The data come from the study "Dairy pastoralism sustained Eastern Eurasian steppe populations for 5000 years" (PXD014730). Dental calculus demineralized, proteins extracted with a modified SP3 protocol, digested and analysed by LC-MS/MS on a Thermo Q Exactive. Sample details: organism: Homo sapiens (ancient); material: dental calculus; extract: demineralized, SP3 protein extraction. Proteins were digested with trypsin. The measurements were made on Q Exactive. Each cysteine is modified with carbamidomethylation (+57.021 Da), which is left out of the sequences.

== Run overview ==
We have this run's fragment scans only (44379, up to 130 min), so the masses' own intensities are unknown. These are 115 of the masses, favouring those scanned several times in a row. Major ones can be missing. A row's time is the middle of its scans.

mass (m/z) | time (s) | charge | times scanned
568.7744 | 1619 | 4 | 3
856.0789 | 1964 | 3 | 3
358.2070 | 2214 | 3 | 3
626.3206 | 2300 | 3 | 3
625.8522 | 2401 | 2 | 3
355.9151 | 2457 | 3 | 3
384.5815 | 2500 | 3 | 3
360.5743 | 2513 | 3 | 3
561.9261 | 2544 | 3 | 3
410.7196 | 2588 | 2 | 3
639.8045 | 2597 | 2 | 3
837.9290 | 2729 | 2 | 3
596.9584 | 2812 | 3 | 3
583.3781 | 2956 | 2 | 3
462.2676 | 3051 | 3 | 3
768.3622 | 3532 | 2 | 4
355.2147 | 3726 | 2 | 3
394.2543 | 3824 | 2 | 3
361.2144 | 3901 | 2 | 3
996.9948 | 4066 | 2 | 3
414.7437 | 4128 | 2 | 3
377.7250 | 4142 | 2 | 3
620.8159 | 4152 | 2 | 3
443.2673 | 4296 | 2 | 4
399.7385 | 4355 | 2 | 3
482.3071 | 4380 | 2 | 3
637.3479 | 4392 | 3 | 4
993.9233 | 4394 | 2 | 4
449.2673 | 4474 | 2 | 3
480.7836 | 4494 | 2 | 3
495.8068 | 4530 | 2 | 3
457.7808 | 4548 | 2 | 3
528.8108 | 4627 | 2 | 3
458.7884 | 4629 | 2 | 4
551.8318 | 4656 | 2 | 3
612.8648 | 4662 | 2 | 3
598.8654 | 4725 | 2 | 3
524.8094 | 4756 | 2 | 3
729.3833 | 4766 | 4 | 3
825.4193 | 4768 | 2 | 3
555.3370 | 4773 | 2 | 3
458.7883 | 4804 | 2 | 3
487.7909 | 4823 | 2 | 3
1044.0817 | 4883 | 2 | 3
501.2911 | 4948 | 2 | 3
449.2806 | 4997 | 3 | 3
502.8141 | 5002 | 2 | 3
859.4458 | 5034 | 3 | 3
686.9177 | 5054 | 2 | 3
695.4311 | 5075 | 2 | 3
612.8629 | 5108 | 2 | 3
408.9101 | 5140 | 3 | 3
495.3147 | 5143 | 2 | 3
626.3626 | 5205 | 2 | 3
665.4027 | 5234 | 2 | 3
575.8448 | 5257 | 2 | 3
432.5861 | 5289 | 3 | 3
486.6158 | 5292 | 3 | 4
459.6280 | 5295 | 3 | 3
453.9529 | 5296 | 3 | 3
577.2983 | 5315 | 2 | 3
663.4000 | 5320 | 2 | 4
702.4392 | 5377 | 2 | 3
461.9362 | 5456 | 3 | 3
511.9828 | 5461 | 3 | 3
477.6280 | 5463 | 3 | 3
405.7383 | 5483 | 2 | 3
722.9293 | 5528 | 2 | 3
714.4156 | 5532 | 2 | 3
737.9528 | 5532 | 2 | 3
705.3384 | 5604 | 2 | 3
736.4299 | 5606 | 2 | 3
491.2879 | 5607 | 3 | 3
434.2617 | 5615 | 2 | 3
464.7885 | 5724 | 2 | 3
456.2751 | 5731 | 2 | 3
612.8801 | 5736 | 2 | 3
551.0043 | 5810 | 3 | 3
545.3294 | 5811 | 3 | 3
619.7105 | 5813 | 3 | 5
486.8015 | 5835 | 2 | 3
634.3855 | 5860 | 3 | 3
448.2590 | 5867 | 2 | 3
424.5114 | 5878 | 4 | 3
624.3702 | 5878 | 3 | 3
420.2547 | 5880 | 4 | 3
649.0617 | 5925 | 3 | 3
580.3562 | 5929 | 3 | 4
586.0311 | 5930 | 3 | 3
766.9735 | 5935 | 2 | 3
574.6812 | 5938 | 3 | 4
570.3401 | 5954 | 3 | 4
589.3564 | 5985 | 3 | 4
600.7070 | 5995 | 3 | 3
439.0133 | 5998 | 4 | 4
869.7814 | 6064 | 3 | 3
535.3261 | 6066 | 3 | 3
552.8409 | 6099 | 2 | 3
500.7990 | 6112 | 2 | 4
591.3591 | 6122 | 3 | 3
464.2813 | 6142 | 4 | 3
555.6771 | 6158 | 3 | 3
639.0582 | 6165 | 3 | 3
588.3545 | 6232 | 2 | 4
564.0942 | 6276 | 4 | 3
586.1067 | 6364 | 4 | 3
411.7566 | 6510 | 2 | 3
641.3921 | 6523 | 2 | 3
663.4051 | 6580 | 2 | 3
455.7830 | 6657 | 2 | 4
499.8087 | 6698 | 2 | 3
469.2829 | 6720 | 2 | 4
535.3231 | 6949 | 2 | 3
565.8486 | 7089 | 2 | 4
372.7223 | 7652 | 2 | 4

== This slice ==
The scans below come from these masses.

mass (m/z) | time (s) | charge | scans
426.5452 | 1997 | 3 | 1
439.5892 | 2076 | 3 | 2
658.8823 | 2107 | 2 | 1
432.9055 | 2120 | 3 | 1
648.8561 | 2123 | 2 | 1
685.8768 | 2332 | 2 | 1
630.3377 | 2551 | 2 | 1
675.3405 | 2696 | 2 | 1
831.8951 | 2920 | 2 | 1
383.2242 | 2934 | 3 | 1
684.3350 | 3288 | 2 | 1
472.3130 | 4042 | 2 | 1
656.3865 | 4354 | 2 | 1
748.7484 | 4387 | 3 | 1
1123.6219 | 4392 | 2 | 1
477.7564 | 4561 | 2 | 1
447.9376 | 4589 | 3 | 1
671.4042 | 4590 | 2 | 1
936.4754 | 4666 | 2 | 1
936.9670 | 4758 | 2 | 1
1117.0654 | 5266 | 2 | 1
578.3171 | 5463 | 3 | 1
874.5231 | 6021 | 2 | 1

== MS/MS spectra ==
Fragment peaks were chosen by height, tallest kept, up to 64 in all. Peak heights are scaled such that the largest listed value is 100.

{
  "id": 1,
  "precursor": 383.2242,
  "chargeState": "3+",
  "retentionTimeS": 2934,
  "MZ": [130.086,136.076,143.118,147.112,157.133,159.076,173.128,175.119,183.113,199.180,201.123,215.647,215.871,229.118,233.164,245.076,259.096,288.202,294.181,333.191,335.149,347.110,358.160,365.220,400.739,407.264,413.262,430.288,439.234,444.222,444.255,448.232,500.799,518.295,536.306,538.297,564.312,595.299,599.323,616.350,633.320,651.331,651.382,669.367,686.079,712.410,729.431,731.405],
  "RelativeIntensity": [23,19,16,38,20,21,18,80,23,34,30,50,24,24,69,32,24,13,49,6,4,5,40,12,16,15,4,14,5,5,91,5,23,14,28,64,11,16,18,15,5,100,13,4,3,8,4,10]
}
Fragment annotation:
| m/z | ion |
|---|---|
| 175.119 | y1 +R |
| 430.288 | y3 +VR |
| 215.647 | y3(2+) |
| 616.350 | y5 +AD |
| 729.431 | y6 +I |
| 365.220 | y6(2+) |
| 400.739 | y7(2+) +A |
| 444.255 | y8(2+) +S |
| 500.799 | y9(2+) +L |
| 413.262 | y3-NH3 |
| 599.323 | y5-NH3 |
| 712.410 | y6-NH3 |
| 233.164 | a2 |
Possible identities:
1. FLSAIADVRR [near certain, 98%]

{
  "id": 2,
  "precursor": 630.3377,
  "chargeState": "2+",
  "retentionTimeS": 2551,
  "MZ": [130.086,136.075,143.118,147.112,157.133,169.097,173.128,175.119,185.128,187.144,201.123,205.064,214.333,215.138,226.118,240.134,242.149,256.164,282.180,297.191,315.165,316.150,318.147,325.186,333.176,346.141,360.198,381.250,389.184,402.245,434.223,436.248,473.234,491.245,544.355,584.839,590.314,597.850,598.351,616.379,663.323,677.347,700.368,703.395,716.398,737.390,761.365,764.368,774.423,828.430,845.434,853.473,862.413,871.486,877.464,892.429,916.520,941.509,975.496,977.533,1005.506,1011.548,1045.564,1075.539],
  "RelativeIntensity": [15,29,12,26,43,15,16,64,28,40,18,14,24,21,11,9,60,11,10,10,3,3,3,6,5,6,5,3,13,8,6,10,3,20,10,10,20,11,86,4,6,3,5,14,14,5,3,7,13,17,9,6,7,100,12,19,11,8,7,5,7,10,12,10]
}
Fragment annotation:
| m/z | ion |
|---|---|
| 147.112 | y1 +K |
| 333.176 | y3 +GE |
| 434.223 | y4 +T |
| 491.245 | y5 +G |
| 590.314 | y6 +V |
| 703.395 | y7 +I |
| 871.486 | y9 +PA |
| 436.248 | y9(2+) |
| 1075.539 | y11 +GM[+15.9949] |
| 185.128 | b2 +AL |
| 242.149 | b3 +G |
| 389.184 | b4 +M[+15.9949] |
| 130.086 | y1-NH3 |
| 315.165 | y3-H2O |
| 316.150 | y3-NH3 |
| 473.234 | y5-H2O |
| 853.473 | y9-H2O |
| 1011.548 | y11-CH4SO |
| 325.186 | b4-CH4SO |
| 157.133 | a2 |
| 282.180 | internal-PAI |
| 318.147 | internal-LGM[+15.9949] |
| 381.250 | internal-PAIV |
Possible identities:
1. ALGM[+15.9949]PAIVGTGEK [near certain, 99%]

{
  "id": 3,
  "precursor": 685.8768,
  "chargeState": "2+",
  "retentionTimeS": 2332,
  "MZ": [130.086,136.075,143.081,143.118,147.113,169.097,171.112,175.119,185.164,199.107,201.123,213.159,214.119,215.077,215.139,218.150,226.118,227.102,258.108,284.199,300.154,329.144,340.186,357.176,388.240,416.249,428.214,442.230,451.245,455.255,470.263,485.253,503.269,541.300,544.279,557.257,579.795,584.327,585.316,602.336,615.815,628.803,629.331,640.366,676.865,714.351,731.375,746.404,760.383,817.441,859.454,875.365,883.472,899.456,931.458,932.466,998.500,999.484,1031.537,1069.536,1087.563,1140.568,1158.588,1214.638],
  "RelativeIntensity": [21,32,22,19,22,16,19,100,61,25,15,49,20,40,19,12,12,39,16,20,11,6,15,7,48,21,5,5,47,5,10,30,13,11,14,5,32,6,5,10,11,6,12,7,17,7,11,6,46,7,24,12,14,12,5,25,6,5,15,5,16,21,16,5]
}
Fragment annotation:
| m/z | ion |
|---|---|
| 175.119 | y1 +R |
| 388.240 | y3 +GR |
| 503.269 | y4 +D |
| 602.336 | y5 +V |
| 731.375 | y6 +E |
| 451.245 | y8(2+) +AV |
| 1087.563 | y10 +AD |
| 544.279 | y10(2+) |
| 1158.588 | y11 +A |
| 579.795 | y11(2+) |
| 629.331 | y12(2+) +V |
| 213.159 | b2 +LV |
| 284.199 | b3 +A |
| 470.263 | b5 +AD |
| 541.300 | b6 +A |
| 640.366 | b7 +V |
| 485.253 | y4-H2O |
| 584.327 | y5-H2O |
| 585.316 | y5-NH3 |
| 714.351 | y6-NH3 |
| 883.472 | y8-H2O |
| 998.500 | y9-H2O |
| 999.484 | y9-NH3 |
| 1069.536 | y10-H2O |
| 1140.568 | y11-H2O |
| 185.164 | a2 |
| 676.865 | prec-H2O(2+) |
| 143.081 | internal-AA |
| 143.118 | internal-VA-CO |
| 171.112 | internal-VA |
| 258.108 | internal-AAD |
| 300.154 | internal-AVE |
| 329.144 | internal-AADA |
| 357.176 | internal-VAAD |
Possible identities:
1. LVAADAVEVDGRR [near certain, 99%]

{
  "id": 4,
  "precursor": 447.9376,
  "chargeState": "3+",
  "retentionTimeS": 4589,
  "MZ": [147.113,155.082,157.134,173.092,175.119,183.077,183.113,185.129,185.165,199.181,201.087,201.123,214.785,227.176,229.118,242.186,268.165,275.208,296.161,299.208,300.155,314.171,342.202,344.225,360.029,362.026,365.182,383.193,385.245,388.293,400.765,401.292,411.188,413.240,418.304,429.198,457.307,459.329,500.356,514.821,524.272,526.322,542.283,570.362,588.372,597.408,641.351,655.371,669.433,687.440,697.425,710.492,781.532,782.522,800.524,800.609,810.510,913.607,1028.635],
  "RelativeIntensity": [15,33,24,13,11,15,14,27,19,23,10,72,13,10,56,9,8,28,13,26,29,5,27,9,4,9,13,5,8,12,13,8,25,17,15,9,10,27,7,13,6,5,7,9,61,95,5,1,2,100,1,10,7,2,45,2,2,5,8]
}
Fragment annotation:
| m/z | ion |
|---|---|
| 147.113 | y1 +K |
| 275.208 | y2 +K |
| 388.293 | y3 +I |
| 459.329 | y4 +A |
| 588.372 | y5 +E |
| 687.440 | y6 +V |
| 344.225 | y6(2+) |
| 800.524 | y7 +I |
| 400.765 | y7(2+) |
| 913.607 | y8 +L |
| 457.307 | y8(2+) |
| 1028.635 | y9 +D |
| 514.821 | y9(2+) |
| 201.087 | b2 +EA |
| 314.171 | b3 +L |
| 429.198 | b4 +D |
| 542.283 | b5 +L |
| 655.371 | b6 +I |
| 570.362 | y5-H2O |
| 669.433 | y6-H2O |
| 183.077 | b2-H2O |
| 296.161 | b3-H2O |
| 411.188 | b4-H2O |
| 524.272 | b5-H2O |
| 173.092 | a2 |
| 157.134 | internal-AL-CO |
| 185.129 | internal-AL |
| 199.181 | internal-LI-CO |
| 201.123 | internal-LD-CO |
| 227.176 | internal-LI |
| 229.118 | internal-LD |
| 242.186 | internal-IK |
| 300.155 | internal-ALD |
| 342.202 | internal-LDL |
| 413.240 | internal-ALDL |
Possible identities:
1. EALDLIVEAIKK [near certain, 99%]

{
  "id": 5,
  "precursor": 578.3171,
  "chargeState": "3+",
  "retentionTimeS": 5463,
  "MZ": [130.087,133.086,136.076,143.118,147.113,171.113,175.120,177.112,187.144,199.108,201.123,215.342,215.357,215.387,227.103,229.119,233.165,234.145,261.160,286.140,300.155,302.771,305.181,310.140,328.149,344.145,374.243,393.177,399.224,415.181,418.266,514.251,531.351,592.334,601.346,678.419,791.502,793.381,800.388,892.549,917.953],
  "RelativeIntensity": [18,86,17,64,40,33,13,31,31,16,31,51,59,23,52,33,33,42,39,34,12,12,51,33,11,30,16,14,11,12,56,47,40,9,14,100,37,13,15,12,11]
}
Fragment annotation:
| m/z | ion |
|---|---|
| 147.113 | y1 +K |
| 234.145 | y2 +S |
| 305.181 | y3 +A |
| 418.266 | y4 +I |
| 531.351 | y5 +I |
| 678.419 | y6 +F |
| 791.502 | y7 +L |
| 892.549 | y8 +T |
| 171.113 | b2 +VA |
| 286.140 | b3 +D |
| 399.224 | b4 +L |
| 514.251 | b5 +D |
| 130.087 | y1-NH3 |
| 201.123 | y4-NH3(2+) |
| 601.346 | y11-H2O(2+) |
| 143.118 | a2 |
| 199.108 | internal-PE-CO |
| 227.103 | internal-PE |
| 229.119 | internal-DL |
| 233.165 | internal-LF-CO |
| 261.160 | internal-LF |
| 300.155 | internal-ADL |
| 310.140 | internal-PET-H2O |
| 328.149 | internal-PET |
| 344.145 | internal-DLD |
| 374.243 | internal-LFI |
| 415.181 | internal-ADLD |
Possible identities:
1. VADLDPETTLFIIASK [near certain, 99%]

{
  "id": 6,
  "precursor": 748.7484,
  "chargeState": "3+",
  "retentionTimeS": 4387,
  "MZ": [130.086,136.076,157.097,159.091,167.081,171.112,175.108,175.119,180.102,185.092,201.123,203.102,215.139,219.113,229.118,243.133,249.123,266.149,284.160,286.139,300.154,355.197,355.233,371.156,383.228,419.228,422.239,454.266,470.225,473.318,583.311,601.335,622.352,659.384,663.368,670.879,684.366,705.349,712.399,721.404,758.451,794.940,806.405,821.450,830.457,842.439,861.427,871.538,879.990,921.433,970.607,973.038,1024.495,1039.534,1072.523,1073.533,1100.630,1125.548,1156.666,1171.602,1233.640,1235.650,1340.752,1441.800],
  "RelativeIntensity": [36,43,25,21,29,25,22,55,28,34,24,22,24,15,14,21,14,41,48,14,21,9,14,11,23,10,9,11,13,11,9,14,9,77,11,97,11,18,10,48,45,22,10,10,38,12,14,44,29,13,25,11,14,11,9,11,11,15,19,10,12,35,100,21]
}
Fragment annotation:
| m/z | ion |
|---|---|
| 175.119 | y1 +R |
| 473.318 | y4 +VAK |
| 659.384 | y6 +GE |
| 758.451 | y7 +V |
| 871.538 | y8 +L |
| 970.607 | y9 +V |
| 1156.666 | y11 +GE |
| 622.352 | y12(2+) +S |
| 1340.752 | y13 +P |
| 670.879 | y13(2+) |
| 1441.800 | y14 +T |
| 721.404 | y14(2+) |
| 794.940 | y15(2+) +F |
| 830.457 | y16(2+) +A |
| 879.990 | y17(2+) +V |
| 973.038 | y19(2+) +SV |
| 203.102 | b2 +TT |
| 300.154 | b3 +P |
| 712.399 | y14-H2O(2+) |
| 821.450 | y16-H2O(2+) |
| 185.092 | b2-H2O |
| 175.108 | a2 |
| 157.097 | internal-VG |
| 171.112 | internal-VA |
| 201.123 | internal-EV-CO |
| 219.113 | internal-AF |
| 229.118 | internal-EV |
| 249.123 | internal-FT |
| 266.149 | internal-PSV-H2O |
| 284.160 | internal-PSV |
| 286.139 | internal-TPS |
| 371.156 | internal-PSGE |
| 383.228 | internal-PSVV |
| 419.228 | internal-VAFT |
| 454.266 | internal-PSVVA |
| 470.225 | internal-PSGEV |
| 583.311 | internal-PSGEVL |
| 601.335 | internal-PSVVAF |
Possible identities:
1. TTPSVVAFTPSGEVLVGEVAKR [near certain, 99%]

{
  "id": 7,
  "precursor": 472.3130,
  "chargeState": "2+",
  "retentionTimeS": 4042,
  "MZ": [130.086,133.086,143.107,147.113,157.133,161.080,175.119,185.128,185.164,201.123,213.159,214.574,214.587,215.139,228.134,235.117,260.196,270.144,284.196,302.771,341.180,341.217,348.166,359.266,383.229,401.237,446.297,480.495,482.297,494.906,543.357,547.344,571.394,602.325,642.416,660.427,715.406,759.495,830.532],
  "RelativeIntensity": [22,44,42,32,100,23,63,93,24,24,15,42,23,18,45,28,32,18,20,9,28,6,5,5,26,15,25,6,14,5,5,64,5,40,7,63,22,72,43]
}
Fragment annotation:
| m/z | ion |
|---|---|
| 147.113 | y1 +K |
| 260.196 | y2 +L |
| 359.266 | y3 +V |
| 446.297 | y4 +S |
| 547.344 | y5 +T |
| 660.427 | y6 +L |
| 759.495 | y7 +V |
| 830.532 | y8 +A |
| 185.128 | b2 +LA |
| 284.196 | b3 +V |
| 130.086 | y1-NH3 |
| 215.139 | y4-NH3(2+) |
| 642.416 | y6-H2O |
| 157.133 | a2 |
| 185.164 | internal-VL-CO |
| 213.159 | internal-VL |
| 401.237 | internal-VLTS |
Possible identities:
1. LAVLTSVLK [near certain, 99%]

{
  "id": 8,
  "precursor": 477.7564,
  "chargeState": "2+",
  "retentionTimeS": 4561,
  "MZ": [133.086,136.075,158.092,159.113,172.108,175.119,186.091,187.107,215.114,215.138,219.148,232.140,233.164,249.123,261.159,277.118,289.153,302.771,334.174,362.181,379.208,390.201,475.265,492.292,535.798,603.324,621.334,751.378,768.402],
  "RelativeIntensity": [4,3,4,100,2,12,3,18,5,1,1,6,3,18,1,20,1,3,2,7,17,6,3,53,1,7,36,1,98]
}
Fragment annotation:
| m/z | ion |
|---|---|
| 175.119 | y1 +R |
| 232.140 | y2 +G |
| 379.208 | y3 +F |
| 492.292 | y4 +L |
| 621.334 | y5 +E |
| 768.402 | y6 +F |
| 187.107 | b2 +SV |
| 334.174 | b3 +F |
| 158.092 | y1-NH3 |
| 215.114 | y2-NH3 |
| 362.181 | y3-NH3 |
| 475.265 | y4-NH3 |
| 603.324 | y5-H2O |
| 751.378 | y6-NH3 |
| 159.113 | a2 |
| 233.164 | internal-LF-CO |
| 249.123 | internal-FE-CO |
| 261.159 | internal-LF |
| 277.118 | internal-FE |
| 390.201 | internal-FEL |
Possible identities:
1. SVFELFGR [near certain, 99%]

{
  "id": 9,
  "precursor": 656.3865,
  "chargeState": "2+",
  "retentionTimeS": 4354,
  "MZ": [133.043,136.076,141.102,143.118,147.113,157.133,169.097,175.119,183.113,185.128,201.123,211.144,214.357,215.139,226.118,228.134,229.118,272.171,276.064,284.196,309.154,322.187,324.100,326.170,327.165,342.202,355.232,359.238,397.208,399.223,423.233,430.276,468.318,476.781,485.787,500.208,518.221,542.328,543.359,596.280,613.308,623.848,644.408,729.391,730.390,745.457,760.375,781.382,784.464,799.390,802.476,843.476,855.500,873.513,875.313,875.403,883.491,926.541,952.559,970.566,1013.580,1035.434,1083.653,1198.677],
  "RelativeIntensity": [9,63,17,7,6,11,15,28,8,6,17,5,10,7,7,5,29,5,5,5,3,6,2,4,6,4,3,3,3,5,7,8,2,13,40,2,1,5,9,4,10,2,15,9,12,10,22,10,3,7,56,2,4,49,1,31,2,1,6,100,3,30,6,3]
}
Fragment annotation:
| m/z | ion |
|---|---|
| 175.119 | y1 +R |
| 359.238 | y3 +AL |
| 430.276 | y4 +A |
| 543.359 | y5 +L |
| 644.408 | y6 +T |
| 745.457 | y7 +T |
| 802.476 | y8 +G |
| 873.513 | y9 +A |
| 970.566 | y10 +P |
| 485.787 | y10(2+) |
| 1083.653 | y11 +L |
| 542.328 | y11(2+) |
| 1198.677 | y12 +D |
| 229.118 | b2 +LD |
| 342.202 | b3 +L |
| 784.464 | y8-H2O |
| 855.500 | y9-H2O |
| 952.559 | y10-H2O |
| 476.781 | y10-H2O(2+) |
| 201.123 | a2 |
| 141.102 | internal-PA-CO |
| 157.133 | internal-LA-CO |
| 169.097 | internal-PA |
| 185.128 | internal-LA |
| 211.144 | internal-LP |
| 215.139 | internal-TL |
| 226.118 | internal-PAG |
| 326.170 | internal-DLP |
| 327.165 | internal-PAGT |
| 397.208 | internal-DLPA |
Possible identities:
1. LDLPAGTTLAALR [near certain, 99%]

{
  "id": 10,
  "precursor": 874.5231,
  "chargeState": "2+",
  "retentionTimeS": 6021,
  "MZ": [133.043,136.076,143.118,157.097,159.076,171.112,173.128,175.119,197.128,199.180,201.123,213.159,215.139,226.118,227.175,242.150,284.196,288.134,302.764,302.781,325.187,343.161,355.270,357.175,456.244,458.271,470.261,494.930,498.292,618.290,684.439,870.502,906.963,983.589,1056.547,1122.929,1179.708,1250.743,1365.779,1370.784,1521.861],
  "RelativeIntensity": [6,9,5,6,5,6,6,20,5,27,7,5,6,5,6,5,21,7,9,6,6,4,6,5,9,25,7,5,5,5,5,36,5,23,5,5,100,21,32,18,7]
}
Fragment annotation:
| m/z | ion |
|---|---|
| 175.119 | y1 +R |
| 458.271 | y4 +PVS |
| 684.439 | y6 +LL |
| 870.502 | y8 +GE |
| 983.589 | y9 +L |
| 1179.708 | y11 +PV |
| 1250.743 | y12 +A |
| 1365.779 | y13 +D |
| 1521.861 | y15 +GV |
| 227.175 | b2 +LL |
| 284.196 | b3 +G |
| 498.292 | b5 +VD |
| 199.180 | a2 |
| 143.118 | internal-LG-CO |
| 157.097 | internal-GV |
| 171.112 | internal-LG |
| 197.128 | internal-PV |
| 213.159 | internal-VL |
| 343.161 | internal-GVDA |
Possible identities:
1. LLGVDAPVLGELLPVSR [near certain, 99%]

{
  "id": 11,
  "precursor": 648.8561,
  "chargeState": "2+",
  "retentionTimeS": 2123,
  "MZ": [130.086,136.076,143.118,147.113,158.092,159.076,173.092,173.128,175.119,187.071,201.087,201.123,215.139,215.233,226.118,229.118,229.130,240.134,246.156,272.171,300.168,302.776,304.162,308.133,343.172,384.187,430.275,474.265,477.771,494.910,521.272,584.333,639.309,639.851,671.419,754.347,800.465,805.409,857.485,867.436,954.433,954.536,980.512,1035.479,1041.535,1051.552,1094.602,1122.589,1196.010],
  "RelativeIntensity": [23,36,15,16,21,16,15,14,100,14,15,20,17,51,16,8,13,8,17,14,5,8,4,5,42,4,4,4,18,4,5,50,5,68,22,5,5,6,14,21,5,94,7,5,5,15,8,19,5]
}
Fragment annotation:
| m/z | ion |
|---|---|
| 175.119 | y1 +R |
| 246.156 | y2 +A |
| 430.275 | y4 +LA |
| 671.419 | y7 +GAI |
| 800.465 | y8 +E |
| 857.485 | y9 +G |
| 954.536 | y10 +P |
| 477.771 | y10(2+) |
| 584.333 | y12(2+) +GR |
| 187.071 | b2 +EG |
| 343.172 | b3 +R |
| 754.347 | b8 |
| 867.436 | b9 +I |
| 980.512 | b10 +L |
| 1051.552 | b11 +A |
| 1122.589 | b12 +A |
| 158.092 | y1-NH3 |
| 229.130 | y2-NH3 |
| 300.168 | y3-NH3 |
| 159.076 | a2 |
| 639.851 | prec-H2O(2+) |
Possible identities:
1. EGRPGEGAILAAR [near certain, 99%]

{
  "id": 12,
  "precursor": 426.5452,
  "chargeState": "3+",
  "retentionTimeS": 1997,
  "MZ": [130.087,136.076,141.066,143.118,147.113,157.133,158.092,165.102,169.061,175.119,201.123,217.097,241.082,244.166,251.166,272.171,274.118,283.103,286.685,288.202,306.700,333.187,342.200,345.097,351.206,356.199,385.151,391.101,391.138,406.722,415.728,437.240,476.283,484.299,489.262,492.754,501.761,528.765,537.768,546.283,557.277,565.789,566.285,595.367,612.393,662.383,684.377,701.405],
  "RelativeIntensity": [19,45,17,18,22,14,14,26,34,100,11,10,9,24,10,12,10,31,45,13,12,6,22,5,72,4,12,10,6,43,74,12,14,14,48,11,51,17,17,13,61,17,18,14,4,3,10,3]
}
Fragment annotation:
| m/z | ion |
|---|---|
| 175.119 | y1 +R |
| 288.202 | y2 +L |
| 251.166 | y4(2+) +GR |
| 286.685 | y5(2+) +A |
| 701.405 | y6 +E |
| 351.206 | y6(2+) |
| 415.728 | y7(2+) +E |
| 489.262 | y8(2+) +F |
| 546.283 | y9(2+) +N |
| 158.092 | y1-NH3 |
| 484.299 | y4-NH3 |
| 684.377 | y6-NH3 |
| 342.200 | y6-H2O(2+) |
| 406.722 | y7-H2O(2+) |
| 537.768 | y9-NH3(2+) |
| 565.789 | y10-H2O(2+) |
| 566.285 | y10-NH3(2+) |
| 169.061 | b2-H2O |
| 283.103 | b3-H2O |
Possible identities:
1. EGNFEEAGRLR [near certain, 99%]

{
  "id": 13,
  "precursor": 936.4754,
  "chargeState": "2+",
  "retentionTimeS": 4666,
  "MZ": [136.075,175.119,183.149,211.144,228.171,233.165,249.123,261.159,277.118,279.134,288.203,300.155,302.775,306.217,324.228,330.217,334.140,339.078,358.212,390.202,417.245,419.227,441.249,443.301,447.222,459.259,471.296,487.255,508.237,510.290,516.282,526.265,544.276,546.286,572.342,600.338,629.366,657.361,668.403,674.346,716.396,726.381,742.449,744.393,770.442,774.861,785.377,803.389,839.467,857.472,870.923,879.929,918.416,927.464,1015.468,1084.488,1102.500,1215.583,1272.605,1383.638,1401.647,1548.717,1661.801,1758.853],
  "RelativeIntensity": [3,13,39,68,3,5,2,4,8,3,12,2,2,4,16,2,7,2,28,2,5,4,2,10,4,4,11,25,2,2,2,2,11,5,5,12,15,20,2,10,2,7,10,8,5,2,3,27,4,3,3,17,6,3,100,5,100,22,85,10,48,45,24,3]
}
Fragment annotation:
| m/z | ion |
|---|---|
| 175.119 | y1 +R |
| 288.203 | y2 +L |
| 417.245 | y3 +E |
| 546.286 | y4 +E |
| 674.346 | y5 +Q |
| 803.389 | y6 +E |
| 918.416 | y7 +D |
| 1015.468 | y8 +P |
| 508.237 | y8(2+) |
| 1102.500 | y9 +S |
| 1215.583 | y10 +L |
| 1272.605 | y11 +G |
| 1401.647 | y12 +E |
| 1548.717 | y13 +F |
| 774.861 | y13(2+) |
| 1661.801 | y14 +L |
| 1758.853 | y15 +P |
| 879.929 | y15(2+) |
| 211.144 | b2 +IP |
| 324.228 | b3 +L |
| 471.296 | b4 +F |
| 600.338 | b5 +E |
| 657.361 | b6 +G |
| 770.442 | b7 +L |
| 857.472 | b8 +S |
| 785.377 | y6-H2O |
| 1084.488 | y9-H2O |
| 1383.638 | y12-H2O |
| 870.923 | y15-H2O(2+) |
| 306.217 | b3-H2O |
| 839.467 | b8-H2O |
| 183.149 | a2 |
| 443.301 | a4 |
| 572.342 | a5 |
| 629.366 | a6 |
| 742.449 | a7 |
| 927.464 | prec-H2O(2+) |
| 233.165 | internal-LF-CO |
| 249.123 | internal-FE-CO |
| 261.159 | internal-LF |
| 277.118 | internal-FE |
| 300.155 | internal-EGL |
| 334.140 | internal-FEG |
| 358.212 | internal-PLF |
| 390.202 | internal-LFE |
| 447.222 | internal-LFEG |
| 487.255 | internal-PLFE |
| 544.276 | internal-PLFEG |
Possible identities:
1. IPLFEGLSPDEQEELR [near certain, 99%]

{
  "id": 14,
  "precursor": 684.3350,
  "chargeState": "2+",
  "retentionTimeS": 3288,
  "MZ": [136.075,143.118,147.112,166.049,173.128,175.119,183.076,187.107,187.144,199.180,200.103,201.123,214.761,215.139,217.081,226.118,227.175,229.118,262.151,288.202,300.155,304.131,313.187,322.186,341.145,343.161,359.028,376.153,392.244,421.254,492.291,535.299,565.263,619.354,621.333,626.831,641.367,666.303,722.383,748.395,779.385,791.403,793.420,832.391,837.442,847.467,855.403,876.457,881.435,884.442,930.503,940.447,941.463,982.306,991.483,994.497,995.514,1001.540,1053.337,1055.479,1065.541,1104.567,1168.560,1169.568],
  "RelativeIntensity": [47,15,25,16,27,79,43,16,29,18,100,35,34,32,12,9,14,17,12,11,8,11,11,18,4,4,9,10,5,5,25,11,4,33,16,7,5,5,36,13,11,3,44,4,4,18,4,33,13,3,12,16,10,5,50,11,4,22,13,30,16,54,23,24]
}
Fragment annotation:
| m/z | ion |
|---|---|
| 175.119 | y1 +R |
| 322.186 | y2 +F |
| 421.254 | y3 +V |
| 492.291 | y4 +A |
| 621.333 | y5 +E |
| 722.383 | y6 +T |
| 793.420 | y7 +A |
| 940.447 | y8 +M[+15.9949] |
| 1055.479 | y9 +D |
| 1168.560 | y10 +L |
| 200.103 | b2 +AQ |
| 313.187 | b3 +L |
| 876.457 | y8-CH4SO |
| 991.483 | y9-CH4SO |
| 1104.567 | y10-CH4SO |
| 183.076 | b2-NH3 |
| 300.155 | internal-EAV |
| 376.153 | internal-LDM[+15.9949] |
| 1169.568 | y10 isotope |
Possible identities:
1. AQLDM[+15.9949]ATEAVFR [near certain, 99%]

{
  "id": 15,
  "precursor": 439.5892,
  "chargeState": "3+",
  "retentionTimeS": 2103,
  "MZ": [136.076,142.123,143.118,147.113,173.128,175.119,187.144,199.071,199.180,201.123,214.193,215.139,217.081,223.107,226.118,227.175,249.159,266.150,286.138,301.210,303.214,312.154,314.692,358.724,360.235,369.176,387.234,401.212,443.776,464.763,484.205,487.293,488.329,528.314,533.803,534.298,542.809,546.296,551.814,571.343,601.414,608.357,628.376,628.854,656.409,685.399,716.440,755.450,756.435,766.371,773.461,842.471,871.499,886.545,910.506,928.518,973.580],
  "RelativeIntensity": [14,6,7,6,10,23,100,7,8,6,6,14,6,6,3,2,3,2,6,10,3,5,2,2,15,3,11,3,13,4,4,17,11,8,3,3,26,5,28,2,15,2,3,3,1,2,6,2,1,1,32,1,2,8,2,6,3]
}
Fragment annotation:
| m/z | ion |
|---|---|
| 175.119 | y1 +R |
| 303.214 | y2 +K |
| 360.235 | y3 +G |
| 488.329 | y4 +K |
| 601.414 | y5 +L |
| 301.210 | y5(2+) |
| 716.440 | y6 +D |
| 358.724 | y6(2+) |
| 773.461 | y7 +G |
| 387.234 | y7(2+) |
| 886.545 | y8 +L |
| 443.776 | y8(2+) |
| 973.580 | y9 +S |
| 487.293 | y9(2+) |
| 551.814 | y10(2+) +E |
| 608.357 | y11(2+) +I |
| 215.139 | b2 +TI |
| 755.450 | y7-H2O |
| 756.435 | y7-NH3 |
| 542.809 | y10-H2O(2+) |
| 187.144 | a2 |
| 173.128 | internal-SL-CO |
| 199.071 | internal-ES-H2O |
| 201.123 | internal-SL |
| 217.081 | internal-ES |
| 286.138 | internal-LGD |
Possible identities:
1. TIESLGDLKGKR [near certain, 99%]
Likely also present: ILYGGSAKPGNIK (3+), giving y1 147.113, b2 227.175, y5 528.314, y6 656.409, y9 871.499, y10 928.518

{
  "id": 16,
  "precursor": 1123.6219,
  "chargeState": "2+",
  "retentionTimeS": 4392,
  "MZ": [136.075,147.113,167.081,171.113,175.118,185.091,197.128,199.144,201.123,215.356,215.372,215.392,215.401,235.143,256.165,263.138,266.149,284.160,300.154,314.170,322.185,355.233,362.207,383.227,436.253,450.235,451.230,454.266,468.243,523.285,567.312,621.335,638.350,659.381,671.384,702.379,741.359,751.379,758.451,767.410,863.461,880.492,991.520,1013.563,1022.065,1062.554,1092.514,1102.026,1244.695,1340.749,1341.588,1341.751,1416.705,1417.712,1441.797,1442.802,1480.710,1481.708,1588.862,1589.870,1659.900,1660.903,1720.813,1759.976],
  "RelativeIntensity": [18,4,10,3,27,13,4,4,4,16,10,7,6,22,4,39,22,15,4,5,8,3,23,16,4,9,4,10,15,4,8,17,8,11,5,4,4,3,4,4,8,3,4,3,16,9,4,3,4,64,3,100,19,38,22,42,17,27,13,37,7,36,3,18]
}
Fragment annotation:
| m/z | ion |
|---|---|
| 175.118 | y1 +R |
| 659.381 | y6 |
| 758.451 | y7 +V |
| 1340.749 | y13 |
| 1441.797 | y14 +T |
| 1588.862 | y15 +F |
| 1659.900 | y16 +A |
| 300.154 | b3 +TTP |
| 185.091 | b2-H2O |
| 468.243 | b5-H2O |
| 567.312 | b6-H2O |
| 638.350 | b7-H2O |
| 266.149 | internal-PSV-H2O |
| 284.160 | internal-PSV |
| 383.227 | internal-PSVV |
| 454.266 | internal-PSVVA |
| 1341.751 | y13 isotope |
| 1442.802 | y14 isotope |
| 1589.870 | y15 isotope |
| 1660.903 | y16 isotope |
Possible identities:
1. TTPSVVAFTPSGEVLVGEVAKR at M+2 [very likely, 90%]

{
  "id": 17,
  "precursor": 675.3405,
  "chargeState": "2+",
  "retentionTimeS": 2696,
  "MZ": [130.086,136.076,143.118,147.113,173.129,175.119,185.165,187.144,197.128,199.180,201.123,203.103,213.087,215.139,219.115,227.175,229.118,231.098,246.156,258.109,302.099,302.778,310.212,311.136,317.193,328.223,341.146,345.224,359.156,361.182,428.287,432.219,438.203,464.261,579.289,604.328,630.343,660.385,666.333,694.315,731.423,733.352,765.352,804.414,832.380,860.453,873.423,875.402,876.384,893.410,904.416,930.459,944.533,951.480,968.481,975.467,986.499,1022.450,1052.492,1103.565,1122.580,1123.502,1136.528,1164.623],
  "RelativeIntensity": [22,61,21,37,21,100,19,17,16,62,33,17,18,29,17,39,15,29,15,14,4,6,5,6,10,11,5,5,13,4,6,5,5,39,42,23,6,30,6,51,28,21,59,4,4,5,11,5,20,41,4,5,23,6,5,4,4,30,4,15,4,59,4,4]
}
Fragment annotation:
| m/z | ion |
|---|---|
| 175.119 | y1 +R |
| 246.156 | y2 +A |
| 317.193 | y3 +A |
| 464.261 | y4 +F |
| 579.289 | y5 +D |
| 694.315 | y6 +D |
| 765.352 | y7 +A |
| 893.410 | y8 +Q |
| 1022.450 | y9 +E |
| 1123.502 | y10 +T |
| 227.175 | b2 +LL |
| 328.223 | b3 +T |
| 875.402 | y8-H2O |
| 876.384 | y8-NH3 |
| 438.203 | y8-H2O(2+) |
| 310.212 | b3-H2O |
| 199.180 | a2 |
| 666.333 | prec-H2O(2+) |
| 187.144 | internal-LT-CO |
| 197.128 | internal-LT-H2O |
| 203.103 | internal-TE-CO |
| 213.087 | internal-TE-H2O |
| 215.139 | internal-LT |
| 231.098 | internal-TE |
| 258.109 | internal-EQ |
| 302.099 | internal-ADD |
| 341.146 | internal-TEQ-H2O |
| 359.156 | internal-TEQ |
Possible identities:
1. LLTEQADDFAAR [near certain, 99%]

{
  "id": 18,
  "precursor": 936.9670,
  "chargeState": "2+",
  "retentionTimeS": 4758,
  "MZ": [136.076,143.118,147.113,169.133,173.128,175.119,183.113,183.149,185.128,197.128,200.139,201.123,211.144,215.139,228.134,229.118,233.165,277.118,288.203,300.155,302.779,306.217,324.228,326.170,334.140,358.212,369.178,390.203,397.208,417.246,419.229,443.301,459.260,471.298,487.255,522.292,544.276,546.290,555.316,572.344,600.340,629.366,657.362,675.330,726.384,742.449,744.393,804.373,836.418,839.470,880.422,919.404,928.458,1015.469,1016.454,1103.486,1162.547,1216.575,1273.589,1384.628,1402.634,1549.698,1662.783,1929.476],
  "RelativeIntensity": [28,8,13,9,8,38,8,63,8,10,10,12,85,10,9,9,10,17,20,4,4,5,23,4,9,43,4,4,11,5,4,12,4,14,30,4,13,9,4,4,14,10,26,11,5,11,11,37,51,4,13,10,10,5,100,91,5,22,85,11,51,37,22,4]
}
Compared with scan 13, this peptide measures about 0.98 Da heavier. Recurring here: that scan's b3, b4, b5, b6, y1, y2, y3 and y4. Moved by the same mass: scan 13's y5 to 675.330, y6 to 804.373, y7 to 919.404, y8 to 1016.454, y9 to 1103.486.
Fragment annotation:
| m/z | ion |
|---|---|
| 175.119 | y1 +R |
| 288.203 | y2 +L |
| 417.246 | y3 +E |
| 546.290 | y4 +E |
| 675.330 | y5 +Q[+0.9840] |
| 804.373 | y6 +E |
| 919.404 | y7 +D |
| 1016.454 | y8 +P |
| 1103.486 | y9 +S |
| 1216.575 | y10 +L |
| 1273.589 | y11 +G |
| 1402.634 | y12 +E |
| 1549.698 | y13 +F |
| 1662.783 | y14 +L |
| 880.422 | y15(2+) +P |
| 211.144 | b2 +IP |
| 324.228 | b3 +L |
| 471.298 | b4 +F |
| 600.340 | b5 +E |
| 657.362 | b6 +G |
| 1384.628 | y12-H2O |
| 306.217 | b3-H2O |
| 839.470 | b8-H2O |
| 183.149 | a2 |
| 443.301 | a4 |
| 572.344 | a5 |
| 629.366 | a6 |
| 928.458 | prec-NH3(2+) |
| 173.128 | internal-LS-CO |
| 183.113 | internal-LS-H2O |
| 201.123 | internal-LS |
| 277.118 | internal-FE |
| 300.155 | internal-EGL |
| 334.140 | internal-FEG |
| 358.212 | internal-PLF |
| 390.203 | internal-LFE |
| 487.255 | internal-PLFE |
| 544.276 | internal-PLFEG |
Possible identities:
1. IPLFEGLSPDEQ[+0.9840]EELR [near certain, 99%]

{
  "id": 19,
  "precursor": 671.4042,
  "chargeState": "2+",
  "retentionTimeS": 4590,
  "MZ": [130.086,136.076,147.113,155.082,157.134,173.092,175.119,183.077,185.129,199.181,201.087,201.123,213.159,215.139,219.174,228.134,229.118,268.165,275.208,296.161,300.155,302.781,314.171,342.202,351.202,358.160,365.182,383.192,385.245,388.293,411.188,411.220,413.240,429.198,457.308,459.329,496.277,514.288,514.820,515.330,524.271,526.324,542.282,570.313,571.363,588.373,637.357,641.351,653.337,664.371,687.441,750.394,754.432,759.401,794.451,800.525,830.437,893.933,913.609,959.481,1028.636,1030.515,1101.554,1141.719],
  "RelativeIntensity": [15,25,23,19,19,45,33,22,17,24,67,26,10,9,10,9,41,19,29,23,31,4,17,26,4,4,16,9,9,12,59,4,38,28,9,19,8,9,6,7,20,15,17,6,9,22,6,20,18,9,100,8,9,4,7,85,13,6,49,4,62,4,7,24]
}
Same neutral mass as scan 4, in a different charge state and at about the same time. Recurring here: scan 4's y4, y5, y6, y7, y8, y8(2+), y9 and y9(2+).
Fragment annotation:
| m/z | ion |
|---|---|
| 147.113 | y1 +K |
| 275.208 | y2 +K |
| 388.293 | y3 +I |
| 459.329 | y4 +A |
| 588.373 | y5 +E |
| 687.441 | y6 +V |
| 800.525 | y7 +I |
| 913.609 | y8 +L |
| 457.308 | y8(2+) |
| 1028.636 | y9 +D |
| 514.820 | y9(2+) |
| 1141.719 | y10 +L |
| 571.363 | y10(2+) |
| 201.087 | b2 +EA |
| 314.171 | b3 +L |
| 429.198 | b4 +D |
| 542.282 | b5 +L |
| 754.432 | b7 +IV |
| 130.086 | y1-NH3 |
| 183.077 | b2-H2O |
| 296.161 | b3-H2O |
| 411.188 | b4-H2O |
| 524.271 | b5-H2O |
| 637.357 | b6-H2O |
| 173.092 | a2 |
| 514.288 | a5 |
| 157.134 | internal-AL-CO |
| 185.129 | internal-AL |
| 201.123 | internal-LD-CO |
| 213.159 | internal-IV |
| 229.118 | internal-LD |
| 300.155 | internal-ALD |
| 342.202 | internal-LDL |
| 413.240 | internal-ALDL |
Possible identities:
1. EALDLIVEAIKK [near certain, 99%]
Likely also present: EELVPAVTAAAEAEDVAVAR (3+), giving y1 175.119, y5 515.330, y7 759.401, y8 830.437, y9 959.481, y10 1030.515, y11 1101.554

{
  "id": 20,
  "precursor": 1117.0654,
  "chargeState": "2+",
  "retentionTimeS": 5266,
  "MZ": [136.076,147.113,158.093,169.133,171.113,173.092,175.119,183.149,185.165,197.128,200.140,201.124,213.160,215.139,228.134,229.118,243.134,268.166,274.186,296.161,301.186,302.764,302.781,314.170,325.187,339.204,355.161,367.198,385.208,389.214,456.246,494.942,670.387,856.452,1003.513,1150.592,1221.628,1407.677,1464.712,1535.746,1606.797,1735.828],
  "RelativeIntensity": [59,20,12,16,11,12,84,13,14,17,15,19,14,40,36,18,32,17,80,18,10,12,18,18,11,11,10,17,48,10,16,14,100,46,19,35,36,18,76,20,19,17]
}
Fragment annotation:
| m/z | ion |
|---|---|
| 175.119 | y1 +R |
| 274.186 | y2 +V |
| 389.214 | y3 +D |
| 670.387 | y6 +PAL |
| 856.452 | y8 +GE |
| 1003.513 | y9 +F |
| 1150.592 | y10 +F |
| 1221.628 | y11 +A |
| 1407.677 | y13 +GE |
| 1464.712 | y14 +G |
| 1535.746 | y15 +A |
| 1606.797 | y16 +A |
| 1735.828 | y17 +E |
| 243.134 | b2 +EI |
| 314.170 | b3 +A |
| 385.208 | b4 +A |
| 158.093 | y1-NH3 |
| 296.161 | b3-H2O |
| 367.198 | b4-H2O |
| 215.139 | a2 |
| 201.124 | internal-LD-CO |
| 229.118 | internal-LD |
| 355.161 | internal-GEPA |
Possible identities:
1. EIAALEAAGGEAFFGEPALDVR [near certain, 99%]

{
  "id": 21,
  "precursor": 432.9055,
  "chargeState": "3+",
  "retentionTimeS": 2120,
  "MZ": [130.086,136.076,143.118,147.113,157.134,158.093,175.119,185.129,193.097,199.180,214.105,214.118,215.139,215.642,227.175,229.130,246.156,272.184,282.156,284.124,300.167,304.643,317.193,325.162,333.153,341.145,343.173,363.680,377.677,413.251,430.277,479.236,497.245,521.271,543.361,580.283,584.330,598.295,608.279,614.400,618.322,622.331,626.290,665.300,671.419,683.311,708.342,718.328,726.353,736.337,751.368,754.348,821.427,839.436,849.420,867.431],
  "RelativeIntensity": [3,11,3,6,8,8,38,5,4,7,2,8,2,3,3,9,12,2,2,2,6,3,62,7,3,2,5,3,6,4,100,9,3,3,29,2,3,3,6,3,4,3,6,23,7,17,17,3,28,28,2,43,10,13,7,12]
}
The same neutral mass as scan 11, in a different charge state and at about the same time. The peaks in common include that scan's b3, b8, b9, y1, y2, y4, y7 and y12(2+).
Fragment annotation:
| m/z | ion |
|---|---|
| 175.119 | y1 +R |
| 246.156 | y2 +A |
| 317.193 | y3 +A |
| 430.277 | y4 +L |
| 215.642 | y4(2+) |
| 543.361 | y5 +I |
| 272.184 | y5(2+) |
| 614.400 | y6 +A |
| 671.419 | y7 +G |
| 584.330 | y12(2+) |
| 343.173 | b3 +EGR |
| 497.245 | b5 +PG |
| 626.290 | b6 +E |
| 683.311 | b7 +G |
| 754.348 | b8 +A |
| 377.677 | b8(2+) |
| 867.431 | b9 +I |
| 158.093 | y1-NH3 |
| 229.130 | y2-NH3 |
| 300.167 | y3-NH3 |
| 413.251 | y4-NH3 |
| 325.162 | b3-H2O |
| 479.236 | b5-H2O |
| 608.279 | b6-H2O |
| 304.643 | b6-H2O(2+) |
| 665.300 | b7-H2O |
| 333.153 | b7-H2O(2+) |
| 736.337 | b8-H2O |
| 849.420 | b9-H2O |
| 598.295 | a6 |
| 726.353 | a8 |
| 839.436 | a9 |
| 157.134 | internal-AI-CO |
| 185.129 | internal-AI |
| 199.180 | internal-IL-CO |
| 227.175 | internal-IL |
| 284.124 | internal-PGE |
| 341.145 | internal-PGEG |
Possible identities:
1. EGRPGEGAILAAR [near certain, 99%]

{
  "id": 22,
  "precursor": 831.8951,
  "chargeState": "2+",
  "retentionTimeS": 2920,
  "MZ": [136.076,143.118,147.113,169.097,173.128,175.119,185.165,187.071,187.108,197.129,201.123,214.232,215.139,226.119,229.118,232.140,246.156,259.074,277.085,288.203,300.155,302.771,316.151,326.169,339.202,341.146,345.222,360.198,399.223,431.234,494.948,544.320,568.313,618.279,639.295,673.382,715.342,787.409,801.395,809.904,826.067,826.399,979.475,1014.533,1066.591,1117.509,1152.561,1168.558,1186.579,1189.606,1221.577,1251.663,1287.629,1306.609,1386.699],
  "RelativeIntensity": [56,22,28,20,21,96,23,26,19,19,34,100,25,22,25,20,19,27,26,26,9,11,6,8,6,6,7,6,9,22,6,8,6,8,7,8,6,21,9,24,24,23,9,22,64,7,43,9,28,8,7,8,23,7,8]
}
Fragment annotation:
| m/z | ion |
|---|---|
| 175.119 | y1 +R |
| 232.140 | y2 +G |
| 360.198 | y3 +Q |
| 431.234 | y4 +A |
| 544.320 | y5 +L |
| 787.409 | y7 +DQ |
| 1014.533 | y9 +NL |
| 1186.579 | y11 +GD |
| 1287.629 | y12 +T |
| 1386.699 | y13 +V |
| 277.085 | b2 +EM[+15.9949] |
| 259.074 | b2-H2O |
Possible identities:
1. EM[+15.9949]VTGDNLDQLAQGR [near certain, 99%]

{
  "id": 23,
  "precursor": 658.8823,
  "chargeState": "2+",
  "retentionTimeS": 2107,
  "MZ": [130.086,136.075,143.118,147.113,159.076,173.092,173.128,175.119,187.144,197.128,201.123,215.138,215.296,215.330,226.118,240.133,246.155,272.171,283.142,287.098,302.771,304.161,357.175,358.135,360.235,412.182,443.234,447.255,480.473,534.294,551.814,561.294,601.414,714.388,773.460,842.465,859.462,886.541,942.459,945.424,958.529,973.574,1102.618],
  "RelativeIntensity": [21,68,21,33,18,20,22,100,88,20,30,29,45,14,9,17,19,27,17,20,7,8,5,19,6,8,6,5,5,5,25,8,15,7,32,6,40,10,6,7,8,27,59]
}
Same neutral mass as scan 15, at another charge and at about the same time. Shared peaks include scan 15's b2, y1, y3, y5, y7, y8, y9 and y10(2+).
Fragment annotation:
| m/z | ion |
|---|---|
| 175.119 | y1 +R |
| 360.235 | y3 +GK |
| 601.414 | y5 +LK |
| 773.460 | y7 +GD |
| 886.541 | y8 +L |
| 973.574 | y9 +S |
| 1102.618 | y10 +E |
| 551.814 | y10(2+) |
| 215.138 | b2 +TI |
| 197.128 | b2-H2O |
| 187.144 | a2 |
| 173.128 | internal-SL-CO |
| 201.123 | internal-SL |
Possible identities:
1. TIESLGDLKGKR [near certain, 99%]

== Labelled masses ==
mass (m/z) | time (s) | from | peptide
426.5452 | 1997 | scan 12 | EGNFEEAGRLR
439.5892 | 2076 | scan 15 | TIESLGDLKGKR
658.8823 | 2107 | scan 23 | TIESLGDLKGKR
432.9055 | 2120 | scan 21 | EGRPGEGAILAAR
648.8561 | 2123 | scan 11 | EGRPGEGAILAAR
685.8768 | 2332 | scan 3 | LVAADAVEVDGRR
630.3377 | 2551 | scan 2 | ALGM[+15.9949]PAIVGTGEK
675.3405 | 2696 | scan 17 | LLTEQADDFAAR
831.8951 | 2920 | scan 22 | EM[+15.9949]VTGDNLDQLAQGR
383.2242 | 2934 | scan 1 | FLSAIADVRR
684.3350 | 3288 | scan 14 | AQLDM[+15.9949]ATEAVFR
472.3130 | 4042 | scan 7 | LAVLTSVLK
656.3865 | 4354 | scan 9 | LDLPAGTTLAALR
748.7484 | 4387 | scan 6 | TTPSVVAFTPSGEVLVGEVAKR
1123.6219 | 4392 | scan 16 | TTPSVVAFTPSGEVLVGEVAKR at M+2
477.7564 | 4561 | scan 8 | SVFELFGR
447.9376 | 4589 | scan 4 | EALDLIVEAIKK
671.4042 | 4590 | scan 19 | EALDLIVEAIKK
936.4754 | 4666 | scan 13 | IPLFEGLSPDEQEELR
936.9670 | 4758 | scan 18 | IPLFEGLSPDEQ[+0.9840]EELR
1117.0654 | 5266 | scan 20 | EIAALEAAGGEAFFGEPALDVR
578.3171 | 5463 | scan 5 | VADLDPETTLFIIASK
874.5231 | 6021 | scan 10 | LLGVDAPVLGELLPVSR